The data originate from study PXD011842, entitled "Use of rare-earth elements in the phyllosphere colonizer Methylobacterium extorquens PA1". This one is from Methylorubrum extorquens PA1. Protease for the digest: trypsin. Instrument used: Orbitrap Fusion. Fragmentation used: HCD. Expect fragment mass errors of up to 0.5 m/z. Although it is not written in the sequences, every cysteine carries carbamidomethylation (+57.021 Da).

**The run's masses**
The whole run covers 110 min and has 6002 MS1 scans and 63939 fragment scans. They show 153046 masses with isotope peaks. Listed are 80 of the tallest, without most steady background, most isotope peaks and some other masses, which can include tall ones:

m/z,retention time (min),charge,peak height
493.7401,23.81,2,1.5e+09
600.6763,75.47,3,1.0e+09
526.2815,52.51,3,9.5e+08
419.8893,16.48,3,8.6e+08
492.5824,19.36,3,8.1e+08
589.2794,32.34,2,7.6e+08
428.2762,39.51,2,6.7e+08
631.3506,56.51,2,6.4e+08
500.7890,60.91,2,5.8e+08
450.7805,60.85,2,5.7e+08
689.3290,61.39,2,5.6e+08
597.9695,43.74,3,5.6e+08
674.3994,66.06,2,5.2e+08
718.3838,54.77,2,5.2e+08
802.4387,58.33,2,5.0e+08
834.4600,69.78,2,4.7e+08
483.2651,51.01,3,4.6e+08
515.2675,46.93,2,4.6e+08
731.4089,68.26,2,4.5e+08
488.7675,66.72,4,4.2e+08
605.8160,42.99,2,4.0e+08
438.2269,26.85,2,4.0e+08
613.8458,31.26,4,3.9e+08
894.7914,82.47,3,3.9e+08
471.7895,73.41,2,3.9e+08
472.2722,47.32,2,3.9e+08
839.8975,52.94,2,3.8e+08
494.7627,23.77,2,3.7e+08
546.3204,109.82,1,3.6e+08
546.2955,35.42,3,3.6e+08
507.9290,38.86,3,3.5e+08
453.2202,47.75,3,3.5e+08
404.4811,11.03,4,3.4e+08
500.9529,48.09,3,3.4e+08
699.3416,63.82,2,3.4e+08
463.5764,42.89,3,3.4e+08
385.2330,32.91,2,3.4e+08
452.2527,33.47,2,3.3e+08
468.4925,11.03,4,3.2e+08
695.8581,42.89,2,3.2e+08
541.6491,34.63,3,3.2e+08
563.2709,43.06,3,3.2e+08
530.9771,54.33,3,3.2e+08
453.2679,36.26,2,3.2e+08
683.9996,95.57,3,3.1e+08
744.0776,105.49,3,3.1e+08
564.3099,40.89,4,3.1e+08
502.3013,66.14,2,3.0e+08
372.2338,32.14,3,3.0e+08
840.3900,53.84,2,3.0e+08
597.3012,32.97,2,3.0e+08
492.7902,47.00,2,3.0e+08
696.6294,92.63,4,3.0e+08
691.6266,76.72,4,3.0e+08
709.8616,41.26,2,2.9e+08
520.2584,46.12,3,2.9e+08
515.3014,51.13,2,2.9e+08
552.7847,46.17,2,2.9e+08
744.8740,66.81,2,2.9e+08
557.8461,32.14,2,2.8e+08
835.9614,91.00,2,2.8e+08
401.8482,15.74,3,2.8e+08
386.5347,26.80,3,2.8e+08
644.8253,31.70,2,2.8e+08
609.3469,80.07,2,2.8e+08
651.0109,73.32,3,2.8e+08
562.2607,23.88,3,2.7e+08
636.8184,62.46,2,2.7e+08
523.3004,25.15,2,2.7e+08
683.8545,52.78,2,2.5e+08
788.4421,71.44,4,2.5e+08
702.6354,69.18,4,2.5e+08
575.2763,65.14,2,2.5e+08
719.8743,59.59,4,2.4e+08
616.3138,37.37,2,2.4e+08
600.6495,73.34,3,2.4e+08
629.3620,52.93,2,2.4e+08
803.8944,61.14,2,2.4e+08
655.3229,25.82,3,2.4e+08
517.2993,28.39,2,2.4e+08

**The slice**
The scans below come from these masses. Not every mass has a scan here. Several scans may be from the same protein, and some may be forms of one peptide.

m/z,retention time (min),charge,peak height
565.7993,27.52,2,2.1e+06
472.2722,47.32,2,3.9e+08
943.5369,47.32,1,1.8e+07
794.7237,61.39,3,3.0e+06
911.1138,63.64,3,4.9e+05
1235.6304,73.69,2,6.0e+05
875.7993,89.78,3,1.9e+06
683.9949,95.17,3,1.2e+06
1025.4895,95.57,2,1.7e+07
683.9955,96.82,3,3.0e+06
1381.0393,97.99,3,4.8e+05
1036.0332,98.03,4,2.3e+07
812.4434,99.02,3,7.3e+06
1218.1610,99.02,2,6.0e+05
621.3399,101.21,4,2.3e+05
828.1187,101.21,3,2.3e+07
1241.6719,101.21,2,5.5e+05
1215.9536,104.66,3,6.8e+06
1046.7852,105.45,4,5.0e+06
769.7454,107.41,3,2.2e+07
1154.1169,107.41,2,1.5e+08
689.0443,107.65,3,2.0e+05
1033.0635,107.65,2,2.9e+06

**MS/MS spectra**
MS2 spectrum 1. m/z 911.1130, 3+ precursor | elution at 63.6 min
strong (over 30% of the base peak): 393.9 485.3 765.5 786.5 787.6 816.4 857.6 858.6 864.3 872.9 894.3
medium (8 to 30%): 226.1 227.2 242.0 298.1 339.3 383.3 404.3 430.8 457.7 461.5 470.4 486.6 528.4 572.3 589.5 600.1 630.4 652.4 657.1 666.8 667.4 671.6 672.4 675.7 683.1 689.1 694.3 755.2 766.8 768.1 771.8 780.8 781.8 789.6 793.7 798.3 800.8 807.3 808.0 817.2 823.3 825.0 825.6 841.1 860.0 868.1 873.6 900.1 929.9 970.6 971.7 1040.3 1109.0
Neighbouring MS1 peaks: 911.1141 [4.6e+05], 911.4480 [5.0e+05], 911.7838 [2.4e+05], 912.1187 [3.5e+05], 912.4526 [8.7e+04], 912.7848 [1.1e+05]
Sequence: TCAKSPEWNSDTVTAILAPEGVDAAK, about even, 60% / anything else, about even, 40%
From: Serine--glyoxylate aminotransferase (KEC54_10185, A0AAX3WMZ9, Methylorubrum extorquens), if the peptide is right
Identified fragments: 393.9: y8++, 404.3: y4, 786.5: y8, 787.6: y8 isotope, 789.6: b14++, 825.0: b15++, 857.6: y9, 858.6: y9 isotope, 970.6: y10

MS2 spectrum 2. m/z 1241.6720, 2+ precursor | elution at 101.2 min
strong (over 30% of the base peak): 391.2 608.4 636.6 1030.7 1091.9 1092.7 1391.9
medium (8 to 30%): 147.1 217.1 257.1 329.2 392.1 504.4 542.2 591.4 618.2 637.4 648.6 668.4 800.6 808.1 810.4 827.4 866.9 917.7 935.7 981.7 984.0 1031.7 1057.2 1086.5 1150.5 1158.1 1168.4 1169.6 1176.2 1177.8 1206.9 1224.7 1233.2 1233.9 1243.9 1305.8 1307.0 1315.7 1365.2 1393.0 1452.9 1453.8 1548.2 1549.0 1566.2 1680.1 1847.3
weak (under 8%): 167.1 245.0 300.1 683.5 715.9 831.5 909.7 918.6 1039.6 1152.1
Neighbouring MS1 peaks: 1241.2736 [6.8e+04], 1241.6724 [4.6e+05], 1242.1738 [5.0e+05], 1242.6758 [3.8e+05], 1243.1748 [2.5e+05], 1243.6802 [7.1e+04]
Sequence: AIDAAGHPALLFVDGVSSIGSLPFK, almost certain, 99%
From: Serine--glyoxylate aminotransferase (KEC54_10185, A0AAX3WMZ9, Methylorubrum extorquens)
Identified fragments: 147.1: y1, 167.1: b2-H2O, 300.1: b3, 391.2: y3, 392.1: y3 isotope, 504.4: y4, 591.4: y5, 608.4: a7, 636.6: b7, 637.4: b7 isotope, 648.6: y6, 831.5: y8-NH3, 917.7: b10, 935.7: y9, 1030.7: b11, 1031.7: b11 isotope, 1091.9: y11, 1177.8: b12, 1206.9: y12, 1305.8: y13, 1391.9: b14, 1393.0: b14 isotope, 1452.9: y14, 1549.0: y15-NH3, 1566.2: y15, 1847.3: y18

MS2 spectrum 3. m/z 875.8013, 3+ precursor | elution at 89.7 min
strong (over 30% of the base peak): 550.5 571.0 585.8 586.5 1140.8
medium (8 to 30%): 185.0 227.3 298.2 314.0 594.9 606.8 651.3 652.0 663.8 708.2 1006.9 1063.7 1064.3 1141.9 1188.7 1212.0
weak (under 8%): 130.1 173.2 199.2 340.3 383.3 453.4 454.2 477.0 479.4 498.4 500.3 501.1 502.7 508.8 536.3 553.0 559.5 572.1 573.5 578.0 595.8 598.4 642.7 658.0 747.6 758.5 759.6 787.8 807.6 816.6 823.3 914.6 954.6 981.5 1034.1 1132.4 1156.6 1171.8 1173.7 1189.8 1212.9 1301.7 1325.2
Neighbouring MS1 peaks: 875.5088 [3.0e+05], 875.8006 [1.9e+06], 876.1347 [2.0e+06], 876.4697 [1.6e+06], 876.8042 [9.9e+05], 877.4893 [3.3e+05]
Sequence: SPEWNSDTVTAILAPEGVDAAKIIK, almost certain, 99%
From: Serine--glyoxylate aminotransferase (KEC54_10185, A0AAX3WMZ9, Methylorubrum extorquens)
Identified fragments: 185.0: b2, 500.3: b4, 586.5: a5, 594.9: b11++, 606.8: y12++, 651.3: b12++, 708.2: b13++, 758.5: y7, 816.6: b7, 914.6: y9, 1006.9: y20++, 1140.8: y11, 1141.9: y11 isotope, 1188.7: b11, 1189.8: b11 isotope, 1212.0: y12, 1212.9: y12 isotope, 1301.7: b12

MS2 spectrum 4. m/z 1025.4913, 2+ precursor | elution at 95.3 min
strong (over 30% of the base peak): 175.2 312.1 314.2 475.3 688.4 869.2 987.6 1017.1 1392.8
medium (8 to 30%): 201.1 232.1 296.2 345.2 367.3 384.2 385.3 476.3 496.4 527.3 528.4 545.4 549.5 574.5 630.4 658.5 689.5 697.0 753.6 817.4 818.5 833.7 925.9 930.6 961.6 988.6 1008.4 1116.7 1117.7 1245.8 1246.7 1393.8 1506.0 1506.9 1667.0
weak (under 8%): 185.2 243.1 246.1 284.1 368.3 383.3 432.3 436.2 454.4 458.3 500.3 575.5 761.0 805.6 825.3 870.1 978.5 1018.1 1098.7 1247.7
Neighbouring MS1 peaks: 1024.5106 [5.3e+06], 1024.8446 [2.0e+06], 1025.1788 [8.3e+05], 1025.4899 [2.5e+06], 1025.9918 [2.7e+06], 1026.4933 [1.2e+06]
Sequence: EALACLFEEGLENVYHR, almost certain, 99%
From: Serine--glyoxylate aminotransferase (KEC54_10185, A0AAX3WMZ9, Methylorubrum extorquens)
Identified fragments: 175.2: y1, 201.1: b2, 296.2: b3-H2O, 312.1: y2, 314.2: b3, 367.3: b4-H2O, 385.3: b4, 458.3: y3-NH3, 475.3: y3, 476.3: y3 isotope, 527.3: b5-H2O, 545.4: b5, 574.5: y4, 630.4: a6, 658.5: b6, 688.4: y5, 689.5: y5 isotope, 697.0: y11++, 753.6: y12++, 805.6: b7, 817.4: y6, 818.5: y6 isotope, 833.7: y13++, 869.2: y14++, 925.9: y15++, 930.6: y7, 987.6: y8, 988.6: y8 isotope, 1098.7: y9-H2O, 1116.7: y9, 1117.7: y9 isotope, 1245.8: y10, 1246.7: y10 isotope, 1392.8: y11, 1393.8: y11 isotope, 1506.0: y12, 1506.9: y12 isotope

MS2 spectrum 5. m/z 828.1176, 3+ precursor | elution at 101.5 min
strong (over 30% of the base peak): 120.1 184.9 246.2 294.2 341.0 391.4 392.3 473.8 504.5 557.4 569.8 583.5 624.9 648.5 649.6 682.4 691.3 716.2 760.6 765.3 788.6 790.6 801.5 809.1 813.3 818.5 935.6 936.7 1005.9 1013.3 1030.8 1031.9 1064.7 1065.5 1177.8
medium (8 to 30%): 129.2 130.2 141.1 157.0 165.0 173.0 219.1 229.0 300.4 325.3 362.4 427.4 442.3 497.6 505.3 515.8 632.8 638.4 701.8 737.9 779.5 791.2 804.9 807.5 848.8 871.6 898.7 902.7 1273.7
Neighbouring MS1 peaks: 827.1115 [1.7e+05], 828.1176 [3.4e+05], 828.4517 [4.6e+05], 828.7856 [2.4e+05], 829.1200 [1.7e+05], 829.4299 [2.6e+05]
Same neutral mass as scan 2, at another charge and at about the same time. Recurring here: scan 2's b3, b11, b12, y3, y4, y6 and y9.
Sequence: AIDAAGHPALLFVDGVSSIGSLPFK, almost certain, 99%
From: Serine--glyoxylate aminotransferase (KEC54_10185, A0AAX3WMZ9, Methylorubrum extorquens)
Identified fragments: 120.1: imm F, 129.2: y1-H2O, 300.4: b3, 391.4: y3, 442.3: b5, 504.5: y4, 515.8: b11++, 648.5: y6, 716.2: b15-H2O++, 804.9: y24+++, 935.6: y9, 1030.8: b11, 1031.9: b11 isotope, 1177.8: b12

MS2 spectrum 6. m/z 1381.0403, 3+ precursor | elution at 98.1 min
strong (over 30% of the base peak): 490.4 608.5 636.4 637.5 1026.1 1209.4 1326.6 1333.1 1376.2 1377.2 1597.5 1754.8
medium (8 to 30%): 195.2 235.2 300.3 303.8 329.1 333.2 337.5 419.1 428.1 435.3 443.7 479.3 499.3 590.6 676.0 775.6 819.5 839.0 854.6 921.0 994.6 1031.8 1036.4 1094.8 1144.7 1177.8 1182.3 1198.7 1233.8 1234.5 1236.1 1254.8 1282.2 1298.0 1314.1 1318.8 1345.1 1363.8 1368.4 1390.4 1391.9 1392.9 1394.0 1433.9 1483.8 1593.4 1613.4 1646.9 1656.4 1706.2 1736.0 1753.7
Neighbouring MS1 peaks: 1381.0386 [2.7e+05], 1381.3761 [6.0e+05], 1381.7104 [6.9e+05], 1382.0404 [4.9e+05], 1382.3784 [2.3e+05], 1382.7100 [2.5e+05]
Relative to scan 2, this peptide measures about 1658.77 Da heavier. Shared peaks include that scan's b3, b7, b12 and b14.
Sequence: AIDAAGHPALLFVDGVSSIGSLPFKADEWKVDCAIAGSQK, highly likely, 90%
From: Serine--glyoxylate aminotransferase (KEC54_10185, A0AAX3WMZ9, Methylorubrum extorquens)
Identified fragments: 300.3: b3, 419.1: y4, 490.4: y5, 499.3: b6, 608.5: a7, 636.4: b7, 637.5: b7 isotope, 1177.8: b12, 1298.0: y24++, 1363.8: a14, 1390.4: b28++, 1391.9: b14, 1753.7: y33++

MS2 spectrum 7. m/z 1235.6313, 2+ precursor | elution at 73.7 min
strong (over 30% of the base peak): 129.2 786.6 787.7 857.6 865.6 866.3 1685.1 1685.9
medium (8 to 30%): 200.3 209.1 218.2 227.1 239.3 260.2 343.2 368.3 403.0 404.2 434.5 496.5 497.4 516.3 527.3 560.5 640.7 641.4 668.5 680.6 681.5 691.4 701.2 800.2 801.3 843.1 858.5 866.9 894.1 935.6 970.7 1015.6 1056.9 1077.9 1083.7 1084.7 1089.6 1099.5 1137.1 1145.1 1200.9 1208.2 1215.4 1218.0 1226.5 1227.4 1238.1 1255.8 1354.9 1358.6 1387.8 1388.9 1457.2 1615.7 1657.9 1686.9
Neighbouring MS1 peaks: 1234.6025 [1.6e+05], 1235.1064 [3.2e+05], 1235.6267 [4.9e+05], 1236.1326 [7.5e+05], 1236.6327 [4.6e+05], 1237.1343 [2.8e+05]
Sequence: AKSPEWNSDTVTAILAPEGVDAAK, almost certain, 99%
From: Serine--glyoxylate aminotransferase (KEC54_10185, A0AAX3WMZ9, Methylorubrum extorquens)
Identified fragments: 129.2: y1-H2O, 200.3: b2, 218.2: y2, 496.5: b5-NH3, 560.5: y6, 786.6: y8, 787.7: y8 isotope, 843.1: b16++, 857.6: y9, 858.5: y9 isotope, 970.7: y10, 1015.6: b9, 1083.7: y11, 1099.5: b10-NH3, 1255.8: y13, 1354.9: y14, 1387.8: b13, 1388.9: b13 isotope, 1657.9: y17, 1685.1: b16

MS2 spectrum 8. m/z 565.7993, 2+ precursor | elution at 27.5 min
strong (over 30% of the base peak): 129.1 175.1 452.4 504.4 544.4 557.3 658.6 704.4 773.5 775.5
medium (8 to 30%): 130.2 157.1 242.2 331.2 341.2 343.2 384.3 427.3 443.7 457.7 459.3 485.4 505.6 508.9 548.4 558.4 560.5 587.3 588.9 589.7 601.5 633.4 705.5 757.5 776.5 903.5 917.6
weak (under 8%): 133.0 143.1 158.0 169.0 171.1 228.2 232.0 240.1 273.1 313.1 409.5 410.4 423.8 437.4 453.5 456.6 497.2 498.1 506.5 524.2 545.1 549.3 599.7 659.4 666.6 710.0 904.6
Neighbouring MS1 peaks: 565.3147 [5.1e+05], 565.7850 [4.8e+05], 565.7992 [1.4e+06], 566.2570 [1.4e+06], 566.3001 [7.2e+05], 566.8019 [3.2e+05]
Sequence: (+43.01)-ALKAAEGQSGR, more likely than not, 80% / anything else, less likely, 20%
From: Serine--glyoxylate aminotransferase (KEC54_10185, A0AAX3WMZ9, Methylorubrum extorquens), if the peptide is right
Identified fragments: 175.1: y1, 228.2: b2, 410.4: b4-NH3, 427.3: b4, 452.4: y9++, 504.4: y5, 505.6: y5 isotope, 508.9: y10++, 633.4: y6, 704.4: y7, 705.5: y7 isotope, 757.5: y8-H2O, 775.5: y8, 776.5: y8 isotope, 903.5: y9, 904.6: y9 isotope

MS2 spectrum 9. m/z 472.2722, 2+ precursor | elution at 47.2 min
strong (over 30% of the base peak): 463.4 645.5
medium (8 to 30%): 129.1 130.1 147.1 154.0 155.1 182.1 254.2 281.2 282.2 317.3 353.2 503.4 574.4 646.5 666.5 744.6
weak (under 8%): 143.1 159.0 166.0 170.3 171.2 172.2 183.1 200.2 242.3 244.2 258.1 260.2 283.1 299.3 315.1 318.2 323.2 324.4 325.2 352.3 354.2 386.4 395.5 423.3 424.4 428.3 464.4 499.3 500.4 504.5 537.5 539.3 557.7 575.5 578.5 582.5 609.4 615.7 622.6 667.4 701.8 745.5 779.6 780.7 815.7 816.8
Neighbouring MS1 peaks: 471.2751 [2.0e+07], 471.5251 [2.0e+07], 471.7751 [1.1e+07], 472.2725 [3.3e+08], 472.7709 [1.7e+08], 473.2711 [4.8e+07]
Sequence: QAVAAWGLK, almost certain, 99%
From: Serine--glyoxylate aminotransferase (KEC54_10185, A0AAX3WMZ9, Methylorubrum extorquens)
Identified fragments: 129.1: y1-H2O, 130.1: y1-NH3, 147.1: y1, 172.2: a2, 182.1: b2-H2O, 200.2: b2, 260.2: y2, 281.2: b3-H2O, 282.2: b3-NH3, 317.3: y3, 352.3: b4-H2O, 423.3: b5-H2O, 463.4: precursor-H2O++, 503.4: y4, 504.5: y4 isotope, 574.4: y5, 575.5: y5 isotope, 609.4: b6-H2O, 645.5: y6, 646.5: y6 isotope, 666.5: b7-H2O, 744.6: y7, 745.5: y7 isotope, 779.6: b8-H2O, 780.7: b8-H2O isotope

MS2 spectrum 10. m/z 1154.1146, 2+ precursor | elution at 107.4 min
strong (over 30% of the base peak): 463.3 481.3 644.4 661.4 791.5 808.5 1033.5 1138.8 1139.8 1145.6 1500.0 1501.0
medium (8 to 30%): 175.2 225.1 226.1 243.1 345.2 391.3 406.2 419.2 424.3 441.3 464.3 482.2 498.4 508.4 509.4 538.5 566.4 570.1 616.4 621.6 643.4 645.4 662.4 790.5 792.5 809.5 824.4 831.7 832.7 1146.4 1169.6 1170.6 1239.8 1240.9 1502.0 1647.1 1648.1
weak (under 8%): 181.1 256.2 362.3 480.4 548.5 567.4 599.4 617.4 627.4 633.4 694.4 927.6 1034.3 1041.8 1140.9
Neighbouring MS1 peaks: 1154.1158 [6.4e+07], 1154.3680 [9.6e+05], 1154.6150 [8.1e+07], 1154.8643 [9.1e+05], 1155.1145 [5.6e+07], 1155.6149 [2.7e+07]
Sequence: QNPTGYFPYTPPLPLLYGLR, almost certain, 99%
From: Serine--glyoxylate aminotransferase (KEC54_10185, A0AAX3WMZ9, Methylorubrum extorquens)
Identified fragments: 175.2: y1, 225.1: b2-H2O, 226.1: b2-NH3, 243.1: b2, 345.2: y3, 424.3: b4-NH3, 441.3: b4, 480.4: b5-H2O, 481.3: b5-NH3, 482.2: b5-NH3 isotope, 498.4: b5, 508.4: y4, 570.1: y10++, 621.6: y5, 633.4: a6, 643.4: b6-H2O, 644.4: b6-NH3, 645.4: b6-NH3 isotope, 661.4: b6, 662.4: b6 isotope, 790.5: b7-H2O, 791.5: b7-NH3, 792.5: b7-NH3 isotope, 808.5: b7, 809.5: b7 isotope, 824.4: y14++, 831.7: y7, 832.7: y7 isotope, 927.6: y8-NH3, 1033.5: y18++, 1041.8: y9, 1138.8: y10, 1139.8: y10 isotope, 1145.6: precursor-H2O++, 1169.6: b10, 1170.6: b10 isotope, 1239.8: y11, 1240.9: y11 isotope, 1500.0: y13, 1501.0: y13 isotope, 1647.1: y14, 1648.1: y14 isotope

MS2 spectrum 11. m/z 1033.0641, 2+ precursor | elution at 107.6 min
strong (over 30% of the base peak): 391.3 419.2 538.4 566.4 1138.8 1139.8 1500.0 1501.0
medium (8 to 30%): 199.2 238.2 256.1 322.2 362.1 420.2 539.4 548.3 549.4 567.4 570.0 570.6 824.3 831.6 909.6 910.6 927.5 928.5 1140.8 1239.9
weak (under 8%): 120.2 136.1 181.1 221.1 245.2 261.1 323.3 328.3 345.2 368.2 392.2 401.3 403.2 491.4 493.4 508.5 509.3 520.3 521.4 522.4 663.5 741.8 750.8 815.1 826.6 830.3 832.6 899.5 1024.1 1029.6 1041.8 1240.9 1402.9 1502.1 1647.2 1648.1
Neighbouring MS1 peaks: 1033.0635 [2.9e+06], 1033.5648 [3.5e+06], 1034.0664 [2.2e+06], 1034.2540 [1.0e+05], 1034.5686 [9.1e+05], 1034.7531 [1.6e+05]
Relative to scan 10, this peptide measures about 242.10 Da lighter. Recurring here: that scan's y4, y7, y9, y10, y10++, y11, y13 and y14++. Moved by the same mass: scan 10's b4 to 199.2 (b2 here), b5 to 256.1 (b3 here), b6 to 419.2 (b4 here), b7 to 566.4 (b5 here), b10 to 927.5 (b8 here).
Sequence: PTGYFPYTPPLPLLYGLR, almost certain, 99%
From: Serine--glyoxylate aminotransferase (KEC54_10185, A0AAX3WMZ9, Methylorubrum extorquens)
Identified fragments: 120.2: imm F, 136.1: imm Y, 181.1: b2-H2O, 199.2: b2, 238.2: b3-H2O, 256.1: b3, 328.3: y3-NH3, 345.2: y3, 391.3: a4, 401.3: b4-H2O, 419.2: b4, 420.2: b4 isotope, 491.4: y4-NH3, 508.5: y4, 538.4: a5, 548.3: b5-H2O, 549.4: b5-H2O isotope, 566.4: b5, 567.4: b5 isotope, 570.0: y10++, 663.5: b6, 815.1: y14-H2O++, 824.3: y14++, 826.6: b7, 831.6: y7, 832.6: y7 isotope, 899.5: a8, 909.6: b8-H2O, 910.6: b8-H2O isotope, 927.5: b8, 928.5: b8 isotope, 1024.1: precursor-H2O++, 1041.8: y9, 1138.8: y10, 1139.8: y10 isotope, 1239.9: y11, 1240.9: y11 isotope, 1402.9: y12, 1500.0: y13, 1501.0: y13 isotope

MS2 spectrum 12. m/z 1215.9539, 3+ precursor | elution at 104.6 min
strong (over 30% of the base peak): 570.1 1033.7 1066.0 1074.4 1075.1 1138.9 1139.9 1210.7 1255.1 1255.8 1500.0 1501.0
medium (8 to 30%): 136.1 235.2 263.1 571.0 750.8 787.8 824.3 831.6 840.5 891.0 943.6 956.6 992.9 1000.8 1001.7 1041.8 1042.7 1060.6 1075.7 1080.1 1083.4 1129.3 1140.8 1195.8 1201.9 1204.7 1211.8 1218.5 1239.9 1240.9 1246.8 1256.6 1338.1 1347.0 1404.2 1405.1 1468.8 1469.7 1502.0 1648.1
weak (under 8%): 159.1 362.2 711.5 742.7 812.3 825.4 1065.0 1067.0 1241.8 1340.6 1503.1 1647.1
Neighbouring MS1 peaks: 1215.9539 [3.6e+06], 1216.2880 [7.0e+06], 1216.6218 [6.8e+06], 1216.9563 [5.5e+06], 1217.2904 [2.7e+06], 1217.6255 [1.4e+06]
Against scan 10, this peptide measures about 1338.63 Da heavier. Shared peaks include scan 10's y7, y9, y10, y10++, y11, y13, y14 and y14++.
Sequence: VYFDWEDQKKQNPTGYFPYTPPLPLLYGLR, highly likely, 90%
From: Serine--glyoxylate aminotransferase (KEC54_10185, A0AAX3WMZ9, Methylorubrum extorquens)
Identified fragments: 136.1: imm Y, 159.1: imm W, 235.2: a2, 263.1: b2, 570.1: y10++, 711.5: b5, 750.8: y13++, 824.3: y14++, 831.6: y7, 840.5: b6, 1000.8: b16++, 1041.8: y9, 1065.0: b17-H2O++, 1074.4: b17++, 1083.4: b8, 1138.9: y10, 1139.9: y10 isotope, 1218.5: y21++, 1239.9: y11, 1255.1: b20++, 1404.2: y24++, 1500.0: y13, 1647.1: y14

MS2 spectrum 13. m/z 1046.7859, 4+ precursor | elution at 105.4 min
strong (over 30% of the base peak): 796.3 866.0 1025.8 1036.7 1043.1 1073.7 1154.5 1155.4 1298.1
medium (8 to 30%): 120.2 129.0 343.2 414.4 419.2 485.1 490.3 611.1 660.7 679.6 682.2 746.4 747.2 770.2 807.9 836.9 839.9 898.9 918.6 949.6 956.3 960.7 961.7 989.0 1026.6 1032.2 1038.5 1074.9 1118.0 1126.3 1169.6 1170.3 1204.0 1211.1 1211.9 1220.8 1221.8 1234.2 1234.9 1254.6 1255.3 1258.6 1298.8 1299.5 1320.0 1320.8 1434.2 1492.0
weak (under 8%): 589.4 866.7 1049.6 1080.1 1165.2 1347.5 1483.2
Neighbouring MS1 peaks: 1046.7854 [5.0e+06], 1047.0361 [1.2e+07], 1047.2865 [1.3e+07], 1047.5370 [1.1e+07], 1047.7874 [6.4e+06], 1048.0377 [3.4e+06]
Compared with scan 6, the neutral mass is about 43.02 Da heavier. Recurring here: scan 6's y4, y5 and y24++. Moved by the same mass: that scan's b3 to 343.2, b7 to 679.6, b12 to 1220.8.
Sequence: (+43.01)-AIDAAGHPALLFVDGVSSIGSLPFKADEWKVDCAIAGSQK, more likely than not, 80% / anything else, less likely, 20%
From: Serine--glyoxylate aminotransferase (KEC54_10185, A0AAX3WMZ9, Methylorubrum extorquens), if the peptide is right
Identified fragments: 120.2: imm F, 343.2: b3, 414.4: b4, 419.2: y4, 490.3: y5, 611.1: b12++, 660.7: b13++, 679.6: b7, 682.2: y12++, 796.3: b16++, 836.9: y23+++ or b25+++, 839.9: b17++ or y15++, 898.9: y25+++ or b27+++, 949.6: y9, 960.7: b10, 961.7: b10 isotope, 1025.8: y18++, 1073.7: b11, 1074.9: b11 isotope, 1118.0: b32+++, 1154.5: y21++, 1165.2: b33-H2O+++, 1169.6: y33+++, 1211.1: y22++, 1220.8: b12, 1234.2: y35+++, 1254.6: b25++ or y23++, 1298.1: y24++, 1320.0: b13 or y38+++, 1483.2: y28++, 1492.0: y13 or b15

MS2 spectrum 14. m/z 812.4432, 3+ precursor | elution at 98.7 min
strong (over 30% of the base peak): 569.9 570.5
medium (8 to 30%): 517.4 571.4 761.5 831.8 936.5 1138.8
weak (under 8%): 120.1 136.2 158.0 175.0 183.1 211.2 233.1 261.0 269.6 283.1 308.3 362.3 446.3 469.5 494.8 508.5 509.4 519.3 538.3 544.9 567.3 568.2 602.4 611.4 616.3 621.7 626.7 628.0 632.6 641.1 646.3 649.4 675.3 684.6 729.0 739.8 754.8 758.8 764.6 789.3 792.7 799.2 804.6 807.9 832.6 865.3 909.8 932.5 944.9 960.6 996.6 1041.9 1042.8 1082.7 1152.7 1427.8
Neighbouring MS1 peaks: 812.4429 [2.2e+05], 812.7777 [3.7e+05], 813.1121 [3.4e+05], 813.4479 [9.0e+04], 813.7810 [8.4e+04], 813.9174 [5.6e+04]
Against scan 10, this peptide measures about 128.09 Da heavier. Recurring here: that scan's y4, y5, y7, y9, y10 and y10++. Moved by the same mass: that scan's b5 to 626.7 (b6 here), b7 to 936.5 (b8 here).
Sequence: KQNPTGYFPYTPPLPLLYGLR, almost certain, 99%
From: Serine--glyoxylate aminotransferase (KEC54_10185, A0AAX3WMZ9, Methylorubrum extorquens)
Identified fragments: 136.2: imm Y, 508.5: y4, 517.4: b9++, 569.9: y10++, 621.7: y5, 626.7: b6, 649.4: b11++, 761.5: a7, 831.8: y7, 832.6: y7 isotope, 936.5: b8, 944.9: y8, 1041.9: y9, 1042.8: y9 isotope, 1138.8: y10

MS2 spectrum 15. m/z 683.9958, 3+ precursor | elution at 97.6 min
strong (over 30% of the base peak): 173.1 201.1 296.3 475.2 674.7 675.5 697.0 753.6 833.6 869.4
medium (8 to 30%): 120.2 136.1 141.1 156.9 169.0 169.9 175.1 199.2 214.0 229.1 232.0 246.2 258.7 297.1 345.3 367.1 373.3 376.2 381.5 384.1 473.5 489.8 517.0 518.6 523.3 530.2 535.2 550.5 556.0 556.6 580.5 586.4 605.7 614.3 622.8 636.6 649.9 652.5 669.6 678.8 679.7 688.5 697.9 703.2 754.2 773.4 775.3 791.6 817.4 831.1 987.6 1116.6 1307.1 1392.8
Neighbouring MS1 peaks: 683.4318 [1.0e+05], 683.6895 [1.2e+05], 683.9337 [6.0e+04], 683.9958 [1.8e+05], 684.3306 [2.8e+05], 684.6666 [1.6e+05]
Same neutral mass as scan 4, at another charge, but 2 min later. The peaks in common include that scan's y6, y8, y9, y11, y11++, y12++, y13++ and y14++.
Sequence: EALACLFEEGLENVYHR, almost certain, 99%
From: Serine--glyoxylate aminotransferase (KEC54_10185, A0AAX3WMZ9, Methylorubrum extorquens)
Identified fragments: 120.2: imm F, 136.1: imm Y, 173.1: a2, 175.1: y1, 201.1: b2, 296.3: b3-H2O, 367.1: b4-H2O or y9-H2O+++, 475.2: y3, 523.3: b9-H2O++, 688.5: y5, 697.0: y11++, 753.6: y12++, 817.4: y6, 833.6: y13++, 869.4: y14++, 987.6: y8, 1116.6: y9, 1392.8: y11

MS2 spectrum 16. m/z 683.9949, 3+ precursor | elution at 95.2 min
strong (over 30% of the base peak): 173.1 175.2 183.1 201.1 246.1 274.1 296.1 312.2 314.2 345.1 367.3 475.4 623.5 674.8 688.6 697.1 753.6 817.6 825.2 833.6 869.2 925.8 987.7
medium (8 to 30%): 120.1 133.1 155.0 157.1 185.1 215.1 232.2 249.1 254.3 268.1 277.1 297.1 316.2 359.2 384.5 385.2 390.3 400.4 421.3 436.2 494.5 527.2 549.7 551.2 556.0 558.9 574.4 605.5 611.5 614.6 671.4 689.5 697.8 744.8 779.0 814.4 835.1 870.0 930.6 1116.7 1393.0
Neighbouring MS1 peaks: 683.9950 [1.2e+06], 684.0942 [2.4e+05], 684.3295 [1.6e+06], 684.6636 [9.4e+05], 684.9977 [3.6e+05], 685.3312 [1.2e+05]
The same precursor as scan 15, but 2 min earlier. Recurring here: that scan's y6, y8, y9, y11, y11++, y12++, y13++ and y14++.
Sequence: EALACLFEEGLENVYHR, almost certain, 99%
From: Serine--glyoxylate aminotransferase (KEC54_10185, A0AAX3WMZ9, Methylorubrum extorquens)
Identified fragments: 120.1: imm F, 173.1: a2, 175.2: y1, 183.1: b2-H2O, 201.1: b2, 296.1: b3-H2O, 312.2: y2, 314.2: b3, 385.2: b4, 475.4: y3, 494.5: y8++, 558.9: y9++, 574.4: y4, 623.5: y10++, 671.4: y5-NH3, 688.6: y5, 689.5: y5 isotope, 697.1: y11++, 753.6: y12++, 817.6: y6, 833.6: y13++, 869.2: y14++, 925.8: y15++, 930.6: y7, 987.7: y8, 1116.7: y9, 1393.0: y11

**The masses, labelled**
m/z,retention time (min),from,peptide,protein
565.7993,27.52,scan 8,(+43.01)-ALKAAEGQSGR (uncertain),"Serine--glyoxylate aminotransferase (A0AAX3WMZ9), if the peptide is right"
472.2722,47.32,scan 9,QAVAAWGLK,Serine--glyoxylate aminotransferase (A0AAX3WMZ9)
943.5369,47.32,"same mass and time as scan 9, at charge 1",QAVAAWGLK,Serine--glyoxylate aminotransferase (A0AAX3WMZ9)
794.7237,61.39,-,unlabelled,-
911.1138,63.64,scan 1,TCAKSPEWNSDTVTAILAPEGVDAAK (uncertain),"Serine--glyoxylate aminotransferase (A0AAX3WMZ9), if the peptide is right"
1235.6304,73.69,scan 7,AKSPEWNSDTVTAILAPEGVDAAK,Serine--glyoxylate aminotransferase (A0AAX3WMZ9)
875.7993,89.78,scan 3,SPEWNSDTVTAILAPEGVDAAKIIK,Serine--glyoxylate aminotransferase (A0AAX3WMZ9)
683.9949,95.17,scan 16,EALACLFEEGLENVYHR,Serine--glyoxylate aminotransferase (A0AAX3WMZ9)
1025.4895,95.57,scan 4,EALACLFEEGLENVYHR,Serine--glyoxylate aminotransferase (A0AAX3WMZ9)
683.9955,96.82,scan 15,EALACLFEEGLENVYHR,Serine--glyoxylate aminotransferase (A0AAX3WMZ9)
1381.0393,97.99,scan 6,AIDAAGHPALLFVDGVSSIGSLPFKADEWKVDCAIAGSQK,Serine--glyoxylate aminotransferase (A0AAX3WMZ9)
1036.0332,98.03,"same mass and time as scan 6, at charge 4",AIDAAGHPALLFVDGVSSIGSLPFKADEWKVDCAIAGSQK,Serine--glyoxylate aminotransferase (A0AAX3WMZ9)
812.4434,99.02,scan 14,KQNPTGYFPYTPPLPLLYGLR,Serine--glyoxylate aminotransferase (A0AAX3WMZ9)
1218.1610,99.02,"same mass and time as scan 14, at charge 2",KQNPTGYFPYTPPLPLLYGLR,Serine--glyoxylate aminotransferase (A0AAX3WMZ9)
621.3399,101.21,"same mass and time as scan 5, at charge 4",AIDAAGHPALLFVDGVSSIGSLPFK,Serine--glyoxylate aminotransferase (A0AAX3WMZ9)
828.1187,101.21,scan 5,AIDAAGHPALLFVDGVSSIGSLPFK,Serine--glyoxylate aminotransferase (A0AAX3WMZ9)
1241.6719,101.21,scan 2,AIDAAGHPALLFVDGVSSIGSLPFK,Serine--glyoxylate aminotransferase (A0AAX3WMZ9)
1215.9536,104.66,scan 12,VYFDWEDQKKQNPTGYFPYTPPLPLLYGLR,Serine--glyoxylate aminotransferase (A0AAX3WMZ9)
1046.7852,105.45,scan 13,(+43.01)-AIDAAGHPALLFVDGVSSIGSLPFKADEWKVDCAIAGSQK (uncertain),"Serine--glyoxylate aminotransferase (A0AAX3WMZ9), if the peptide is right"
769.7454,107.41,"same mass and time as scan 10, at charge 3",QNPTGYFPYTPPLPLLYGLR,Serine--glyoxylate aminotransferase (A0AAX3WMZ9)
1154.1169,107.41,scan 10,QNPTGYFPYTPPLPLLYGLR,Serine--glyoxylate aminotransferase (A0AAX3WMZ9)
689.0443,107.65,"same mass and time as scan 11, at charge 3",PTGYFPYTPPLPLLYGLR,Serine--glyoxylate aminotransferase (A0AAX3WMZ9)
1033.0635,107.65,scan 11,PTGYFPYTPPLPLLYGLR,Serine--glyoxylate aminotransferase (A0AAX3WMZ9)

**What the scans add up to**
- Scans 2, 3, 4, 5, 6, 7, 9, 10, 11, 12, 14, 15 and 16: 10 peptides of Serine--glyoxylate aminotransferase (KEC54_10185, A0AAX3WMZ9, Methylorubrum extorquens). These scans cover residues 162-201, 235-281, 291-299 and 302-328 of its 402 residues. Scans 1, 8 and 13 may belong here too.